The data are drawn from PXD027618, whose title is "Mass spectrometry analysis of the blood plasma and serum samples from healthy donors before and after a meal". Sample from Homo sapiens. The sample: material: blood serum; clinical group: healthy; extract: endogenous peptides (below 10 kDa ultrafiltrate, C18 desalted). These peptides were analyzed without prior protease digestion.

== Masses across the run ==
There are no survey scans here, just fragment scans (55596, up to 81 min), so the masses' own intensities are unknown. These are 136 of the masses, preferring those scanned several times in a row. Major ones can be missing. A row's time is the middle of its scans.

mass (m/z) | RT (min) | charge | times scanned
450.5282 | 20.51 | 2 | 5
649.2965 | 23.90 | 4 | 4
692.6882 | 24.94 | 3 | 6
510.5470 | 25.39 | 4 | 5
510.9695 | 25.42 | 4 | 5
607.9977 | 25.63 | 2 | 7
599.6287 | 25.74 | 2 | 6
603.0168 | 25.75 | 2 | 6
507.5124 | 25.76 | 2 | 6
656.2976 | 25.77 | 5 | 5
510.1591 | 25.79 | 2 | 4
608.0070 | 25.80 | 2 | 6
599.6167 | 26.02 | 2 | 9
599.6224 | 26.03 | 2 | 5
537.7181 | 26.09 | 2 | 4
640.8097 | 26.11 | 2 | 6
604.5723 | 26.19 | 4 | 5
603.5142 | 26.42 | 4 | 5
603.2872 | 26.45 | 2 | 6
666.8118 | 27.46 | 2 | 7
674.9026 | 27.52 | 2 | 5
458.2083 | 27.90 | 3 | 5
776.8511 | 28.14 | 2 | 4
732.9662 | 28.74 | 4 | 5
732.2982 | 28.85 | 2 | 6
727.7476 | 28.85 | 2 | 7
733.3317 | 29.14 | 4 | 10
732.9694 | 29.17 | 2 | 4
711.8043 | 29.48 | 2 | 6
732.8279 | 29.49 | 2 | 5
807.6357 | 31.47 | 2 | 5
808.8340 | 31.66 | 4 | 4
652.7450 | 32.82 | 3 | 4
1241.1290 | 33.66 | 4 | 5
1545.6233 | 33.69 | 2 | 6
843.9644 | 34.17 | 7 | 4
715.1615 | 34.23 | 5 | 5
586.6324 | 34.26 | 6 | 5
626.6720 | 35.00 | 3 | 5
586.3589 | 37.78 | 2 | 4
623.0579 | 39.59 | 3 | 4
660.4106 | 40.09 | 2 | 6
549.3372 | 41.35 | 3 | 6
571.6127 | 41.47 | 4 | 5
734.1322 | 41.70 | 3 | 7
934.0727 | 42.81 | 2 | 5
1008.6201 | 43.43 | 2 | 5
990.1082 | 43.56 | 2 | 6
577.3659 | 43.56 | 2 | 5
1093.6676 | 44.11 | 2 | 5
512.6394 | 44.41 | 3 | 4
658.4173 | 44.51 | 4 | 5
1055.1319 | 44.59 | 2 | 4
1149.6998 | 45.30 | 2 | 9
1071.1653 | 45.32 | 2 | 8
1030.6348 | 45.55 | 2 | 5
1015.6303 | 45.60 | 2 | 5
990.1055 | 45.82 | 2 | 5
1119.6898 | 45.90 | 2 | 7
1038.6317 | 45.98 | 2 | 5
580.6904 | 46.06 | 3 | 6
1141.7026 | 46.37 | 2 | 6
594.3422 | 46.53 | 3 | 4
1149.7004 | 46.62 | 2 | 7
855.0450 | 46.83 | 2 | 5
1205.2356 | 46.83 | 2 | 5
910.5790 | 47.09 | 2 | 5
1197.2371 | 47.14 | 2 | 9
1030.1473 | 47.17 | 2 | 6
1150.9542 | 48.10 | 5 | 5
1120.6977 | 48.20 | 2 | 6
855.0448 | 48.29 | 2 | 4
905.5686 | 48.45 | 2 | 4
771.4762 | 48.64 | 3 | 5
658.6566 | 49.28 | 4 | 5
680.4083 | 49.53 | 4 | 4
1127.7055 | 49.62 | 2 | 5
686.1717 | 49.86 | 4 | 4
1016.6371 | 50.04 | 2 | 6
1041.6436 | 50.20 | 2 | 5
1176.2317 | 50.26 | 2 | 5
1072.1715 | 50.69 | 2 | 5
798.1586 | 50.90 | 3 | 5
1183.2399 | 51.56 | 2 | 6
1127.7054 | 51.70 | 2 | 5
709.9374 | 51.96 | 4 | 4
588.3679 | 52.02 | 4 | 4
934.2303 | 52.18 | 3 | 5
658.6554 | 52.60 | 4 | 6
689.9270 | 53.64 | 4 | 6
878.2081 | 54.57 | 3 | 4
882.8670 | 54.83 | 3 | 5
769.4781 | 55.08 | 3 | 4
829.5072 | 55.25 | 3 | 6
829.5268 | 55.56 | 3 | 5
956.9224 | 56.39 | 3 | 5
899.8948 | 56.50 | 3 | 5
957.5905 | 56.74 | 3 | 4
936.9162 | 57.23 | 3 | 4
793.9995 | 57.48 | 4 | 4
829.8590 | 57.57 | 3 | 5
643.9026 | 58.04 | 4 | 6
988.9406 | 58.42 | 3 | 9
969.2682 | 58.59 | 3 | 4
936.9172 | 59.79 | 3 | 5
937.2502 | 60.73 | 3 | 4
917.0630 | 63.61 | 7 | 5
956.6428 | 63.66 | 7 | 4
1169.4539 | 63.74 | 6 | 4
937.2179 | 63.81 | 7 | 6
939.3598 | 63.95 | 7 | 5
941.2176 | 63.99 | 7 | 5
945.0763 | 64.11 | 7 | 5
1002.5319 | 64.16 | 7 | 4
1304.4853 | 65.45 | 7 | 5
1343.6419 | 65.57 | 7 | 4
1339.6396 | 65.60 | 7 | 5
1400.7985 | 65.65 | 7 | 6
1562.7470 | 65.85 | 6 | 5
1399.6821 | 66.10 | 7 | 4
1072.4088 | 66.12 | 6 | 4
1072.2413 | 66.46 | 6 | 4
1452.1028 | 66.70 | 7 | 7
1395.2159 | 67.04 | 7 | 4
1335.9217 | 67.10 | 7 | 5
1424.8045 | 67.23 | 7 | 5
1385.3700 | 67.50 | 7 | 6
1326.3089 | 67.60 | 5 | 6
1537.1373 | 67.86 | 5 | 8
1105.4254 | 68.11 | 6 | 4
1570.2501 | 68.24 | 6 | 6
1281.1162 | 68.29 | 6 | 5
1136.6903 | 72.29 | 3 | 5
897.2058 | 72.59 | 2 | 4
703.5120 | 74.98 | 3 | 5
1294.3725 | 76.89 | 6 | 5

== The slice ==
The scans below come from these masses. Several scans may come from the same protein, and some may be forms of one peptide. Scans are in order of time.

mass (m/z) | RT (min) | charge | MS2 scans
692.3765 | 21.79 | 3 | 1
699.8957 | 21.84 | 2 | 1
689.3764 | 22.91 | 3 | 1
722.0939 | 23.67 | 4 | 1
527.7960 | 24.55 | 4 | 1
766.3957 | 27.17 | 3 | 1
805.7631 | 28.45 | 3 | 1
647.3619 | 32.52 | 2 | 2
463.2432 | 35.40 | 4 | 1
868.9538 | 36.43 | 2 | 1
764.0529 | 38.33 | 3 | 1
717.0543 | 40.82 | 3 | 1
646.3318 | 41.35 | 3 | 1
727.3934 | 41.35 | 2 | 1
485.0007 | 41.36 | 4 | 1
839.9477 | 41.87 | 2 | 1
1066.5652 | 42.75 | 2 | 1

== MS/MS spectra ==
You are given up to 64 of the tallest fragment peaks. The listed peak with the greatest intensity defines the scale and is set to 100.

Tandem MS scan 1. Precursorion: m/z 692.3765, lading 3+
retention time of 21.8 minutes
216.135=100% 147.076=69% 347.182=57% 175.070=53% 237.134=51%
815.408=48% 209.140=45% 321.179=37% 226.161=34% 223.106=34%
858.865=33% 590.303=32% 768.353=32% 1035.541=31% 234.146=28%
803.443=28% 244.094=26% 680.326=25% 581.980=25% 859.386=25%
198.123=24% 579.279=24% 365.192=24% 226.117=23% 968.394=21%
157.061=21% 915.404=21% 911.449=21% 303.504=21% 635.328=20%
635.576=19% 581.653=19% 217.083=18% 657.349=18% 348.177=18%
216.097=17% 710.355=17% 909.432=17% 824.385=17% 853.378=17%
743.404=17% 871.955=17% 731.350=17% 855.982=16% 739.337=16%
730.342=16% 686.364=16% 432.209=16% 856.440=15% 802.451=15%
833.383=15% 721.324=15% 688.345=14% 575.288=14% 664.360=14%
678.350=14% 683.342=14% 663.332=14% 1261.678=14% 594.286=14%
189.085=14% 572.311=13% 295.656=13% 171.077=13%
Assigned peaks: 1035.541: y9; 743.404: y13^2+; 855.982: y15^2+; 237.134: b2; 365.192: b3; 590.303: b5; 295.656: b5^2+; 815.408: b7; 803.443: b14^2+; 216.097: y2-H2O; 217.083: y2-NH3; 347.182: b3-H2O; 209.140: a2; 686.364: p-H2O^3+
Assignment: HVQPQPQPKPQVQLHVQS
Confidence: 0.90
From: Zyxin (ZYX, Q15942)

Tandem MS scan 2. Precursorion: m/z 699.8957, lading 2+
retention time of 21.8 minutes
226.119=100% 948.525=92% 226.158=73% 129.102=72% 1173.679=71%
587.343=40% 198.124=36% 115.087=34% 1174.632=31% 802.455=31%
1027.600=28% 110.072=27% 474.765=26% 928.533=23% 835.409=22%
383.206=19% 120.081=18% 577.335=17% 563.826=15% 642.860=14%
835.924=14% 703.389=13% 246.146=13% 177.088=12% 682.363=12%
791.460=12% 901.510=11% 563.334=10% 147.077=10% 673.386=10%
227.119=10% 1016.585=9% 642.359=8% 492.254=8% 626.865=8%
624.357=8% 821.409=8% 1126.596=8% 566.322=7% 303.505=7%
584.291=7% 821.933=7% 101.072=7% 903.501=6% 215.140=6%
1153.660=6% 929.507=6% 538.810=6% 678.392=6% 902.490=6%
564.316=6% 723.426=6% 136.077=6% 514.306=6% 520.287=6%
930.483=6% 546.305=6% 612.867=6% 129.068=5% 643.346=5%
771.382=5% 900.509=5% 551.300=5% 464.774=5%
Assigned peaks: 147.077: y1; 246.146: y2; 383.206: y3; 624.357: y5; 723.426: y6; 948.525: y8; 474.765: y8^2+; 538.810: y9^2+; 1173.679: y10; 587.343: y10^2+; 226.119: b2; 903.501: b8; 1016.585: b9; 1153.660: b10; 577.335: b10^2+; 626.865: b11^2+; 129.068: y1-H2O; 642.860: y11-NH3^2+; 198.124: a2; 226.158: int(PK); 678.392: int(PKPQVQ); 703.389: int(PQVQLH); 101.072: imm Q; 110.072: imm H
Assignment: PQPKPQVQLHVQ
Confidence: 0.99
From: Zyxin (ZYX, Q15942)

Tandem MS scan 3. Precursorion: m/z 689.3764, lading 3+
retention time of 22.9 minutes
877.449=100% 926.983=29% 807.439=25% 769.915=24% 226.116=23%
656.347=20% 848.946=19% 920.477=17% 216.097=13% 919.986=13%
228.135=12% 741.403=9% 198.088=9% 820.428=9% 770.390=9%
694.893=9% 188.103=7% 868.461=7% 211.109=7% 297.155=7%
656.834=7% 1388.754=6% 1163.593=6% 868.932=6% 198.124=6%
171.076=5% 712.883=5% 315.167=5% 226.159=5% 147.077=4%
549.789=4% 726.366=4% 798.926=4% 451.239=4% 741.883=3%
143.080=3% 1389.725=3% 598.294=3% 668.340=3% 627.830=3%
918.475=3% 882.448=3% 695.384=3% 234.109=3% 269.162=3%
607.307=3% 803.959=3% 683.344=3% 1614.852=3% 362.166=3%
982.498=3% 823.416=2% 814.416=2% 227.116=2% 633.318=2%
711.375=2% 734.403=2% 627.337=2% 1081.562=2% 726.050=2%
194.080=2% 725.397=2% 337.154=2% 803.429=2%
Assigned peaks: 147.077: y1; 234.109: y2; 362.166: y3; 598.294: y5; 711.375: y6; 1388.754: y12; 694.893: y12^2+; 807.439: y14^2+; 919.986: y16^2+; 228.135: b2; 216.097: y2-H2O; 920.477: y8-H2O; 798.926: y14-NH3^2+; 211.109: b2-NH3; 297.155: int(VQS-H2O); 315.167: int(VQS)
Assignment: VQPQPQPKPQVQLHVQSQ
Confidence: 0.90
From: Zyxin (ZYX, Q15942)

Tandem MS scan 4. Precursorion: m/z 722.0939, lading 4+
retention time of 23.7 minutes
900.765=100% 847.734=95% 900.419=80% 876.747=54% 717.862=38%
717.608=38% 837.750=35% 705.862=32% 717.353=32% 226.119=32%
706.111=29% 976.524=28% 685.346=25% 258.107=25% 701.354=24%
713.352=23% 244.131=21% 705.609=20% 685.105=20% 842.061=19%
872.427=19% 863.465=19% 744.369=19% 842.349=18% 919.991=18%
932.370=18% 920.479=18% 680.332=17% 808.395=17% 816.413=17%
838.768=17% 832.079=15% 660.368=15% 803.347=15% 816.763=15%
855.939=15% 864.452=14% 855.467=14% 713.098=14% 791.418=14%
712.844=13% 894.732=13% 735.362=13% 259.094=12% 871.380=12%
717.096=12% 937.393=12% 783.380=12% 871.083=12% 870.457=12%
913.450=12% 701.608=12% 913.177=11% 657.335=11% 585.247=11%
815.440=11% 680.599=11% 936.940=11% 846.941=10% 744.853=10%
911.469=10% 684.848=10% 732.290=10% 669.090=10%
Assigned peaks: 680.332: y11^2+; 744.369: y12^2+; 808.395: y13^2+; 872.427: y14^2+; 936.940: y15^2+; 847.734: y20^3+; 876.747: y21^3+; 900.419: y22^3+; 258.107: b3; 913.450: b23^3+; 259.094: y2-NH3; 735.362: y12-H2O^2+
Assignment: GEASPQRTWEQQQEVVSRNRNEQE
Confidence: 0.90
From: Drebrin-like protein (DBNL, Q9UJU6)

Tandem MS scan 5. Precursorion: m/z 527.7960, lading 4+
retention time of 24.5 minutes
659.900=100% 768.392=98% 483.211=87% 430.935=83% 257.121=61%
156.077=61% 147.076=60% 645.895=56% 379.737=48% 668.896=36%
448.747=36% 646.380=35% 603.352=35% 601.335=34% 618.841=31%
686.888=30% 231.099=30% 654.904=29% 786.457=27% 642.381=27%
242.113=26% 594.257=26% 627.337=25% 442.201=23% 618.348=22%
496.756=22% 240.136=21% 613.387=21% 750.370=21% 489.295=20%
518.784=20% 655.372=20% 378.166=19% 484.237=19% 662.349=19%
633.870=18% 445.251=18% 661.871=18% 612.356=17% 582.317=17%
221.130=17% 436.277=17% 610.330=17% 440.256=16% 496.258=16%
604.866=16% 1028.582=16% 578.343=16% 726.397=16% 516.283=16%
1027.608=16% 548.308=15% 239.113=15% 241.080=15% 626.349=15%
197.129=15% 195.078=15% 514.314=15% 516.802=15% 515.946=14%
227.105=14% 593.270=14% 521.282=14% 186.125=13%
Assigned peaks: 156.077: y1; 257.121: y2; 483.211: y4; 242.113: y4^2+; 186.125: b2; 786.457: b7; 1027.608: b9; 514.314: b9^2+; 578.343: b10^2+; 642.381: b11^2+; 239.113: y2-H2O; 593.270: y5-H2O; 594.257: y5-NH3; 726.397: y12-H2O^2+; 633.870: b11-NH3^2+
Assignment: GKLRSPFLQKQLTQPETH
Confidence: 0.90
From: Drebrin-like protein (DBNL, Q9UJU6)

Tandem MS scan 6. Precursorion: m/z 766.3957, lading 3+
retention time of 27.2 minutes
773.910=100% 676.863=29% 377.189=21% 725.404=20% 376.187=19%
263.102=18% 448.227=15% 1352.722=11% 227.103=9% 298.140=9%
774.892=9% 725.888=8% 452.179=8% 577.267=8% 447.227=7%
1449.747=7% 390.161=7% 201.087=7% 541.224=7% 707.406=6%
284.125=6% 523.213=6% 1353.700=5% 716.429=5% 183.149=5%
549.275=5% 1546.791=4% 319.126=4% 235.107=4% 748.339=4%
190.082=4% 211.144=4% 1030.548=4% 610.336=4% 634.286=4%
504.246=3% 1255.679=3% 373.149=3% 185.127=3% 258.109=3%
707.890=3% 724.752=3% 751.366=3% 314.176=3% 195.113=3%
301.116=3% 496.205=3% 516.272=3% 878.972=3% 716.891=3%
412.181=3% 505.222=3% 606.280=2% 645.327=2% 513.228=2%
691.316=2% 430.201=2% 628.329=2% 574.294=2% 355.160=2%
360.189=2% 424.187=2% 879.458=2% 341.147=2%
Assigned peaks: 1030.548: y9; 1255.679: y11; 628.329: y11^2+; 1352.722: y12; 676.863: y12^2+; 1449.747: y13; 773.910: y14^2+; 878.972: y16^2+; 341.147: b4; 541.224: b6; 751.366: b8; 452.179: b5-H2O; 523.213: b6-H2O; 513.228: a6; 284.125: int(GPE); 298.140: int(PEA); 355.160: int(GPEA)
Assignment: EGGPEAPIPPPPQPREKVSSID
Confidence: 0.90
From: Zyxin (ZYX, Q15942)

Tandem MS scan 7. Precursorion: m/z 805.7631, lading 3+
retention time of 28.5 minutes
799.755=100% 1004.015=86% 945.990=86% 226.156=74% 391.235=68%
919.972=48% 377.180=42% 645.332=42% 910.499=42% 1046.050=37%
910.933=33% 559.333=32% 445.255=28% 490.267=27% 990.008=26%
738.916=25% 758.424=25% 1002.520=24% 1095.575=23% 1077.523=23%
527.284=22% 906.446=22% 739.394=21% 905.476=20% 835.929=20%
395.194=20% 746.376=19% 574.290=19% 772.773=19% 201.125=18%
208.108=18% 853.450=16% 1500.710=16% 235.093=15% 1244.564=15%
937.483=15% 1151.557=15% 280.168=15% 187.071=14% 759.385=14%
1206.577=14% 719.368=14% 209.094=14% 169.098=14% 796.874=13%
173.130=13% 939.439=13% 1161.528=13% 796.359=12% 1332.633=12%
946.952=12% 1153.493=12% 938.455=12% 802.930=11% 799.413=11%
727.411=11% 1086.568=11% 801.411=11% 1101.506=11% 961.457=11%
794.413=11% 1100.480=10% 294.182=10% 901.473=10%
Assigned peaks: 294.182: y2; 391.235: y3; 559.333: y5; 280.168: y5^2+; 727.411: y7; 901.473: y9; 802.930: y16^2+; 853.450: y17^2+; 945.990: y19^2+; 1002.520: y20^2+; 1046.050: y21^2+; 1095.575: y22^2+; 801.411: b16^2+; 937.483: y19-NH3^2+; 1086.568: y22-H2O^2+; 208.108: b2-H2O; 209.094: b2-NH3; 395.194: b4-NH3; 794.413: b8-NH3; 835.929: b17-H2O^2+; 919.972: b19-H2O^2+; 1004.015: b21-H2O^2+; 799.755: p-H2O^3+; 169.098: int(PA); 173.130: int(SL-CO); 201.125: int(SL); 226.156: int(PK)
Assignment: QPVSLANTQPRGPPASSPAPAPKF
Confidence: 0.99
From: Zyxin (ZYX, Q15942)

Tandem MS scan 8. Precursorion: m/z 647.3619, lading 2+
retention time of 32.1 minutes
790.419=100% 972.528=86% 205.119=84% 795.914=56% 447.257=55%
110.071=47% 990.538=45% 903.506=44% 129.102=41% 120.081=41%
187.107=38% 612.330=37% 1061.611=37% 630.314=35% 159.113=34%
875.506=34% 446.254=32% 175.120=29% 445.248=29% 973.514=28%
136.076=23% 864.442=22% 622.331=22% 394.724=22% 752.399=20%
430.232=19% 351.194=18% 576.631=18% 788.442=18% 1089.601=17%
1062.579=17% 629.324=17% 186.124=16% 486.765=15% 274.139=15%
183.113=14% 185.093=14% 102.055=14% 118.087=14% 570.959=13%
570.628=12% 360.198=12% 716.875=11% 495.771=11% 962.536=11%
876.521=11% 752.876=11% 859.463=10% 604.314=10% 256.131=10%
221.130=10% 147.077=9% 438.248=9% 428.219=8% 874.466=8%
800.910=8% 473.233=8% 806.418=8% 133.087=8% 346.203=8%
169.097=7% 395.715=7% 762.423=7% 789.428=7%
Assigned peaks: 118.087: y1; 205.119: y2; 185.093: b2; 438.248: b4; 622.331: b6; 360.198: b7^2+; 790.419: b8; 395.715: b8^2+; 903.506: b9; 990.538: b10; 495.771: b10^2+; 1089.601: b11; 187.107: y2-H2O; 604.314: b6-H2O; 351.194: b7-H2O^2+; 972.528: b10-H2O; 973.514: b10-NH3; 486.765: b10-H2O^2+; 762.423: a8; 875.506: a9; 1061.611: a11; 256.131: int(SPA); 274.139: int(SVS)
Assignment: (ac)-AAPRPSPAISVSV
Confidence: 0.99
From: Zyxin (ZYX, Q15942)

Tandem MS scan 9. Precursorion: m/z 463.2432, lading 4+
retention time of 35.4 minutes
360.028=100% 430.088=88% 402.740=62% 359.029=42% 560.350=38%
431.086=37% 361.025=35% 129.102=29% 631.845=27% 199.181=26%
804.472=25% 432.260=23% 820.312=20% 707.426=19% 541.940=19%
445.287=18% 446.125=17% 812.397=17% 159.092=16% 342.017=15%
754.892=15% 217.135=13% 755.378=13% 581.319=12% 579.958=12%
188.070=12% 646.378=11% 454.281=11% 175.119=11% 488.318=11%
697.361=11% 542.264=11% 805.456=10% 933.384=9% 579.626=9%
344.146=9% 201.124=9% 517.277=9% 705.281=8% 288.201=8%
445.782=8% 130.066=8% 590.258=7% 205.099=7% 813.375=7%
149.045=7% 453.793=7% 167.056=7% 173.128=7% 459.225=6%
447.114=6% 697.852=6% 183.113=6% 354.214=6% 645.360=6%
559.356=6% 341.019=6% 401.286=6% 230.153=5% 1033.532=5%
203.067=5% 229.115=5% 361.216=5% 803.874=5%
Assigned peaks: 361.216: y3; 432.260: y4; 560.350: y5; 707.426: y6; 354.214: y6^2+; 804.472: y7; 402.740: y7^2+; 1033.532: y9; 517.277: y9^2+; 581.319: y10^2+; 631.845: y11^2+; 697.361: y12^2+; 754.892: y13^2+; 812.397: y14^2+; 541.940: y14^3+; 579.626: y15^3+; 803.874: y14-NH3^2+; 199.181: a2; 344.146: int(LDD); 579.958: y15^3+ iso1
Assignment: LLDDMTKNDPFKARVS
Confidence: 0.99
From: Zyxin (ZYX, Q15942)

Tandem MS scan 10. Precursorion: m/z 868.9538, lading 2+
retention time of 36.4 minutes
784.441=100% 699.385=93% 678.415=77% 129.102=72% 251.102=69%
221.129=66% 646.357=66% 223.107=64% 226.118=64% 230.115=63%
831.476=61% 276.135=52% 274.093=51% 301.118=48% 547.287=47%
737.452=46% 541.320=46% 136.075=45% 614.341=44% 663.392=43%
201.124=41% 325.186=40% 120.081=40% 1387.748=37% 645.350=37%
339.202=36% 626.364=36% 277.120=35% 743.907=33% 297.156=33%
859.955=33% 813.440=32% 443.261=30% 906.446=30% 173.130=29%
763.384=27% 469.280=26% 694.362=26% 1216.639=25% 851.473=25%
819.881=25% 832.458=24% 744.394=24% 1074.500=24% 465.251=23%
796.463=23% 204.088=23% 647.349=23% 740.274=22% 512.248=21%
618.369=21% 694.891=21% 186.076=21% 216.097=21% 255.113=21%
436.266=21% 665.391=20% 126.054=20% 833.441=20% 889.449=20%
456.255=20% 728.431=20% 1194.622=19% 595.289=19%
Assigned peaks: 906.446: y8; 1074.500: y10; 226.118: b2; 339.202: b3; 663.392: b6; 831.476: b8; 276.135: y2-H2O; 277.120: y2-NH3; 547.287: b5-NH3; 646.357: b6-NH3; 859.955: p-H2O^2+; 297.156: int(PAQ); 325.186: int(PQV); 512.248: int(PAQSQ); 120.081: imm F
Assignment: QPLPQVPAPAQSQTQF
Confidence: 0.90
From: Zyxin (ZYX, Q15942)

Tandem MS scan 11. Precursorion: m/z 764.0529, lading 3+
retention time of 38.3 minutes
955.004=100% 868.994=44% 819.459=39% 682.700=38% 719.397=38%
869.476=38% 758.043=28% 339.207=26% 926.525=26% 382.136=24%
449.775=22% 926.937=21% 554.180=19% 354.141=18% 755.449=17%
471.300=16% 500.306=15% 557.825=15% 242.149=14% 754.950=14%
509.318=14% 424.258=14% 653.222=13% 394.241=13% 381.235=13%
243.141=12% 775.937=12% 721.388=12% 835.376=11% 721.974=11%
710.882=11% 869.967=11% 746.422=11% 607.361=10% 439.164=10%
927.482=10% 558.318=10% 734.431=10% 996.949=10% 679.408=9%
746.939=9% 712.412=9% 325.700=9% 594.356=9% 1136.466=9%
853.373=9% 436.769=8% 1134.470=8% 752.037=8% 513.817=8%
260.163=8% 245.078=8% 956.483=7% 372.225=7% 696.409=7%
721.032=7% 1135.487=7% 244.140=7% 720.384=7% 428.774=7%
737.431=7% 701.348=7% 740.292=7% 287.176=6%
Assigned peaks: 500.306: y9^2+; 557.825: y10^2+; 719.397: y13^2+; 775.937: y14^2+; 819.459: y15^2+; 868.994: y16^2+; 955.004: y18^2+; 682.700: y19^3+; 245.078: b2; 382.136: b3; 439.164: b4; 554.180: b5; 740.292: b7; 853.373: b8; 710.882: y13-NH3^2+; 354.141: a3; 758.043: p-H2O^3+; 242.149: int(QL)
Assignment: (ac)-SDHGDVSLPPEDRVRALSQLG
Confidence: 0.90
From: STAM-binding protein (STAMBP, O95630)

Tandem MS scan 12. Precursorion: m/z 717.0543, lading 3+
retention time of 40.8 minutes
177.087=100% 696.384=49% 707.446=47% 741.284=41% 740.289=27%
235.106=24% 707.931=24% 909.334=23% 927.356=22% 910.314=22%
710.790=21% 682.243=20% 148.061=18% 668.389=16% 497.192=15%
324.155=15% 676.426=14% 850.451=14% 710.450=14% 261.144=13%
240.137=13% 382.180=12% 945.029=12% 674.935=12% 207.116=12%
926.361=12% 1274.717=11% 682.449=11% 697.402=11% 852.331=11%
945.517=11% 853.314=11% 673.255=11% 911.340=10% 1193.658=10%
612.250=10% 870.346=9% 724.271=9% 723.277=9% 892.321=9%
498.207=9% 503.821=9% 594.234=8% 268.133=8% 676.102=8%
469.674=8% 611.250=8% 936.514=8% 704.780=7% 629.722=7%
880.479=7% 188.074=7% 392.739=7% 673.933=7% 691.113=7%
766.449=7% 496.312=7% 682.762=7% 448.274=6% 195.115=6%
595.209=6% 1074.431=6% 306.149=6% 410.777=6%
Assigned peaks: 148.061: y1; 261.144: y2; 696.384: b7; 850.451: b9; 1274.717: b13; 880.479: b17^2+
Assignment: QVRSPGAPGPLTLKEVEELE
Confidence: 0.90
From: Zyxin (ZYX, Q15942)

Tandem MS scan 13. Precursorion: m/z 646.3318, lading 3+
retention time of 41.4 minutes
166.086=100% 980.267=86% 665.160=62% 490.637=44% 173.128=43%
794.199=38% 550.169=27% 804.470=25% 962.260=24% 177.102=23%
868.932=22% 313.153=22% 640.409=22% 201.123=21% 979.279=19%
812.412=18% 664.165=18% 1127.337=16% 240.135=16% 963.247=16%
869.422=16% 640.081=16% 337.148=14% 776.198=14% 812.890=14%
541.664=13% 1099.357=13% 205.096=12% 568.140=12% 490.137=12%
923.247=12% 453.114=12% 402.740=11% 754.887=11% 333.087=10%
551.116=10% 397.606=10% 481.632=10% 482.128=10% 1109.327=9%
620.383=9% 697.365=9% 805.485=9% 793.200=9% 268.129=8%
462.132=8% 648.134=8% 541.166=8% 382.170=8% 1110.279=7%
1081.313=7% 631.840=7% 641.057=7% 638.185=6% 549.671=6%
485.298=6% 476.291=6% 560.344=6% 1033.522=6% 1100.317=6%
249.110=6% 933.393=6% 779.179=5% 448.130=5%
Against scan 9, the neutral mass is about 87.03 Da heavier. Recurring here: scan 9's y5, y7, y7^2+, y9, y11^2+, y12^2+ and y13^2+.
Assigned peaks: 560.344: y5; 804.470: y7; 402.740: y7^2+; 1033.522: y9; 631.840: y11^2+; 697.365: y12^2+; 754.887: y13^2+; 868.932: y15^2+; 201.123: b2; 173.128: a2
Assignment: SLLDDMTKNDPFKARVS
Confidence: 0.90
From: Zyxin (ZYX, Q15942)

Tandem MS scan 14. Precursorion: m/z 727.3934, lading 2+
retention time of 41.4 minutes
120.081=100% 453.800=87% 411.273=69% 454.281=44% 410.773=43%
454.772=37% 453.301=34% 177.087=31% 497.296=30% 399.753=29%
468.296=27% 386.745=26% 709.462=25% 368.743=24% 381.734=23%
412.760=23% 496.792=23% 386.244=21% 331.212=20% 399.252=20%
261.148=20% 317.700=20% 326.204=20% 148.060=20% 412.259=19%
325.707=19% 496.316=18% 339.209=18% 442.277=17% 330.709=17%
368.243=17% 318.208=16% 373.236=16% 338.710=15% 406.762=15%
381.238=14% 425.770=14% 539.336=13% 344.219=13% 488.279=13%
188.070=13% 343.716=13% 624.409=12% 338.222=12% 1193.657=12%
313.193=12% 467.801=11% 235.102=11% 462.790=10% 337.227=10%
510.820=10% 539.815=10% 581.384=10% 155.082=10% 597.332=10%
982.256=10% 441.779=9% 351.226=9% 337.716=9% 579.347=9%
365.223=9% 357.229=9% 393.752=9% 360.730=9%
Compared with scan 12, the neutral mass is about 695.37 Da lighter. The peaks in common include scan 12's y1 and y2. Shifted by that mass: that scan's b9 to 155.082 (b2 here).
Assigned peaks: 148.060: y1; 261.148: y2; 155.082: b2; 365.223: b4; 1193.657: b11; 597.332: b11^2+; 337.227: a4
Assignment: PGPLTLKEVEELE
Confidence: 0.90
From: Zyxin (ZYX, Q15942)

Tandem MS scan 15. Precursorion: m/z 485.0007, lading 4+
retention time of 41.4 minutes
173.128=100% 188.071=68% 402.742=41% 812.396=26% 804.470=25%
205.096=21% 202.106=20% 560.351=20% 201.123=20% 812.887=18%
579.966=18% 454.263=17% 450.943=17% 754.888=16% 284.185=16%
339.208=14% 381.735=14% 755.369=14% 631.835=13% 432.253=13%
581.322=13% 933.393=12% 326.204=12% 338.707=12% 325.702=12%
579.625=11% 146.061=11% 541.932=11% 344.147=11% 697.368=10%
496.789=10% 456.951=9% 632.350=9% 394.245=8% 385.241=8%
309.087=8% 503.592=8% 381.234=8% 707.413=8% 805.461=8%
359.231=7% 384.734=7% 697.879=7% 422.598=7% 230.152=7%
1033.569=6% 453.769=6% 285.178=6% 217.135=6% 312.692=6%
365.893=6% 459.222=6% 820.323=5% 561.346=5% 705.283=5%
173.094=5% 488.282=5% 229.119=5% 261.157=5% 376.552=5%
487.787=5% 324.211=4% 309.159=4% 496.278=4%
The same neutral mass as scan 13, in a different charge state and at about the same time. Shared peaks include that scan's b2, y5, y7, y7^2+, y11^2+, y12^2+ and y13^2+.
Assigned peaks: 432.253: y4; 560.351: y5; 707.413: y6; 804.470: y7; 402.742: y7^2+; 581.322: y10^2+; 631.835: y11^2+; 697.368: y12^2+; 754.888: y13^2+; 503.592: y13^3+; 812.396: y14^2+; 541.932: y14^3+; 579.625: y15^3+; 201.123: b2; 173.128: a2; 344.147: int(LDD); 459.222: int(TKND); 579.966: y15^3+ iso1
Assignment: SLLDDMTKNDPFKARVS
Confidence: 0.99
From: Zyxin (ZYX, Q15942)

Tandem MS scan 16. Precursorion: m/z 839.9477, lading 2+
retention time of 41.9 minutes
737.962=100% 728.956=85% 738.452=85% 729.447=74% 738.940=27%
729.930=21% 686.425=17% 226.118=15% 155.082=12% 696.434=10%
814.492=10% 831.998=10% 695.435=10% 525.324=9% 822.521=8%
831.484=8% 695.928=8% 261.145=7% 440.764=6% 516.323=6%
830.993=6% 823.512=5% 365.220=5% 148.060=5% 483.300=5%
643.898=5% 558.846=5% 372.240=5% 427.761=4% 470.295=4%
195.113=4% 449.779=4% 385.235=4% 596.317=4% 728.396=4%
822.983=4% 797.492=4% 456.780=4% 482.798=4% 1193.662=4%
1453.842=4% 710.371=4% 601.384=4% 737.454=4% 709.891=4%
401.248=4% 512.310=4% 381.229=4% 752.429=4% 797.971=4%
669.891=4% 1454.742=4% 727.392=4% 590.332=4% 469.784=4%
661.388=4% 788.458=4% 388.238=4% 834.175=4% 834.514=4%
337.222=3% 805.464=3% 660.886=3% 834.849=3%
Compared with scan 14, this peptide measures about 225.11 Da heavier. Recurring here: scan 14's b2, y1 and y2. Moved by the same mass, divided by the ion's charge: scan 14's b4 to 590.332 (b7 here), b11^2+ to 709.891 (b14^2+ here).
Assigned peaks: 148.060: y1; 261.145: y2; 727.392: y13^2+; 155.082: b2; 226.118: b3; 590.332: b7; 709.891: b14^2+
Assignment: PGAPGPLTLKEVEELE
Confidence: 0.90
From: Zyxin (ZYX, Q15942)

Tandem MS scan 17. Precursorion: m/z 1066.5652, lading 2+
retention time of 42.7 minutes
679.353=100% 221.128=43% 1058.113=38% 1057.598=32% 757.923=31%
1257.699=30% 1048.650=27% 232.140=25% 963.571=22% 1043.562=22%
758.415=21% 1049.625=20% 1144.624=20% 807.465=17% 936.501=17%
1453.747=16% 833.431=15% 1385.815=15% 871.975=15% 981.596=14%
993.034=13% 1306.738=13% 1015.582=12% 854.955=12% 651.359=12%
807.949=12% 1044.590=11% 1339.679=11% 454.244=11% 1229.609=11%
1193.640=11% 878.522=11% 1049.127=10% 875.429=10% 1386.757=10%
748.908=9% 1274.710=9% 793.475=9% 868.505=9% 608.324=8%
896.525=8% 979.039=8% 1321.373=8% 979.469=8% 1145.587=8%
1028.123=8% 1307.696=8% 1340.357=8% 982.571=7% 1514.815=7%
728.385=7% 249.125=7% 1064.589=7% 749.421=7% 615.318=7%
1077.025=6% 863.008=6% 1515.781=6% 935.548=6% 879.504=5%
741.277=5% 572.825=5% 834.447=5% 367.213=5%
Compared with scan 12, this peptide measures about 17.03 Da lighter. Shifted by that mass, divided by the ion's charge: scan 12's b7 to 679.353, b9 to 833.431, b13 to 1257.699, b17^2+ to 871.975.
Assigned peaks: 875.429: y7; 367.213: b3; 454.244: b4; 608.324: b6; 679.353: b7; 833.431: b9; 1043.562: b11; 1144.624: b12; 1257.699: b13; 1385.815: b14; 1514.815: b15; 757.923: b15^2+; 807.465: b16^2+; 871.975: b17^2+; 936.501: b18^2+; 993.034: b19^2+; 1339.679: y12-NH3; 748.908: b15-H2O^2+; 749.421: b15-NH3^2+; 651.359: a7
Assignment: (pyro)-QVRSPGAPGPLTLKEVEELE
Confidence: 0.99
From: Zyxin (ZYX, Q15942)

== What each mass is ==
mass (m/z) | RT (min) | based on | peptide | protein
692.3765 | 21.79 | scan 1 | HVQPQPQPKPQVQLHVQS | ZYX
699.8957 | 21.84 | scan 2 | PQPKPQVQLHVQ | ZYX
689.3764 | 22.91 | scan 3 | VQPQPQPKPQVQLHVQSQ | ZYX
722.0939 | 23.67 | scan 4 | GEASPQRTWEQQQEVVSRNRNEQE | DBNL
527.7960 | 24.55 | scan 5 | GKLRSPFLQKQLTQPETH | DBNL
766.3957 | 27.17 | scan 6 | EGGPEAPIPPPPQPREKVSSID | ZYX
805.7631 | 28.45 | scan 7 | QPVSLANTQPRGPPASSPAPAPKF | ZYX
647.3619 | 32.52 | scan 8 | (ac)-AAPRPSPAISVSV | ZYX
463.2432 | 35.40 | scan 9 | LLDDMTKNDPFKARVS | ZYX
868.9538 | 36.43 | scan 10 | QPLPQVPAPAQSQTQF | ZYX
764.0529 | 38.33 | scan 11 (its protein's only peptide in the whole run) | (ac)-SDHGDVSLPPEDRVRALSQLG | STAMBP (rests on one peptide)
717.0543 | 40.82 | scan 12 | QVRSPGAPGPLTLKEVEELE | ZYX
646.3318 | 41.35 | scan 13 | SLLDDMTKNDPFKARVS | ZYX
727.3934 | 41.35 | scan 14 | PGPLTLKEVEELE | ZYX
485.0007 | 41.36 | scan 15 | SLLDDMTKNDPFKARVS | ZYX
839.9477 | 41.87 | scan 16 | PGAPGPLTLKEVEELE | ZYX
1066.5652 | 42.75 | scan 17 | (pyro)-QVRSPGAPGPLTLKEVEELE | ZYX

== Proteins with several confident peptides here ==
- Scans 1, 2, 3, 6, 7, 8, 9, 10, 12, 13, 14, 15, 16 and 17: 12 peptides of Zyxin (ZYX, Q15942). These scans cover residues 2-14, 124-145, 153-169, 207-241, 243-266 and 341-360 of its 572 residues.
- Scans 4 and 5: 2 peptides of Drebrin-like protein (DBNL, Q9UJU6). These scans cover residues 229-252 and 279-296 of its 430 residues.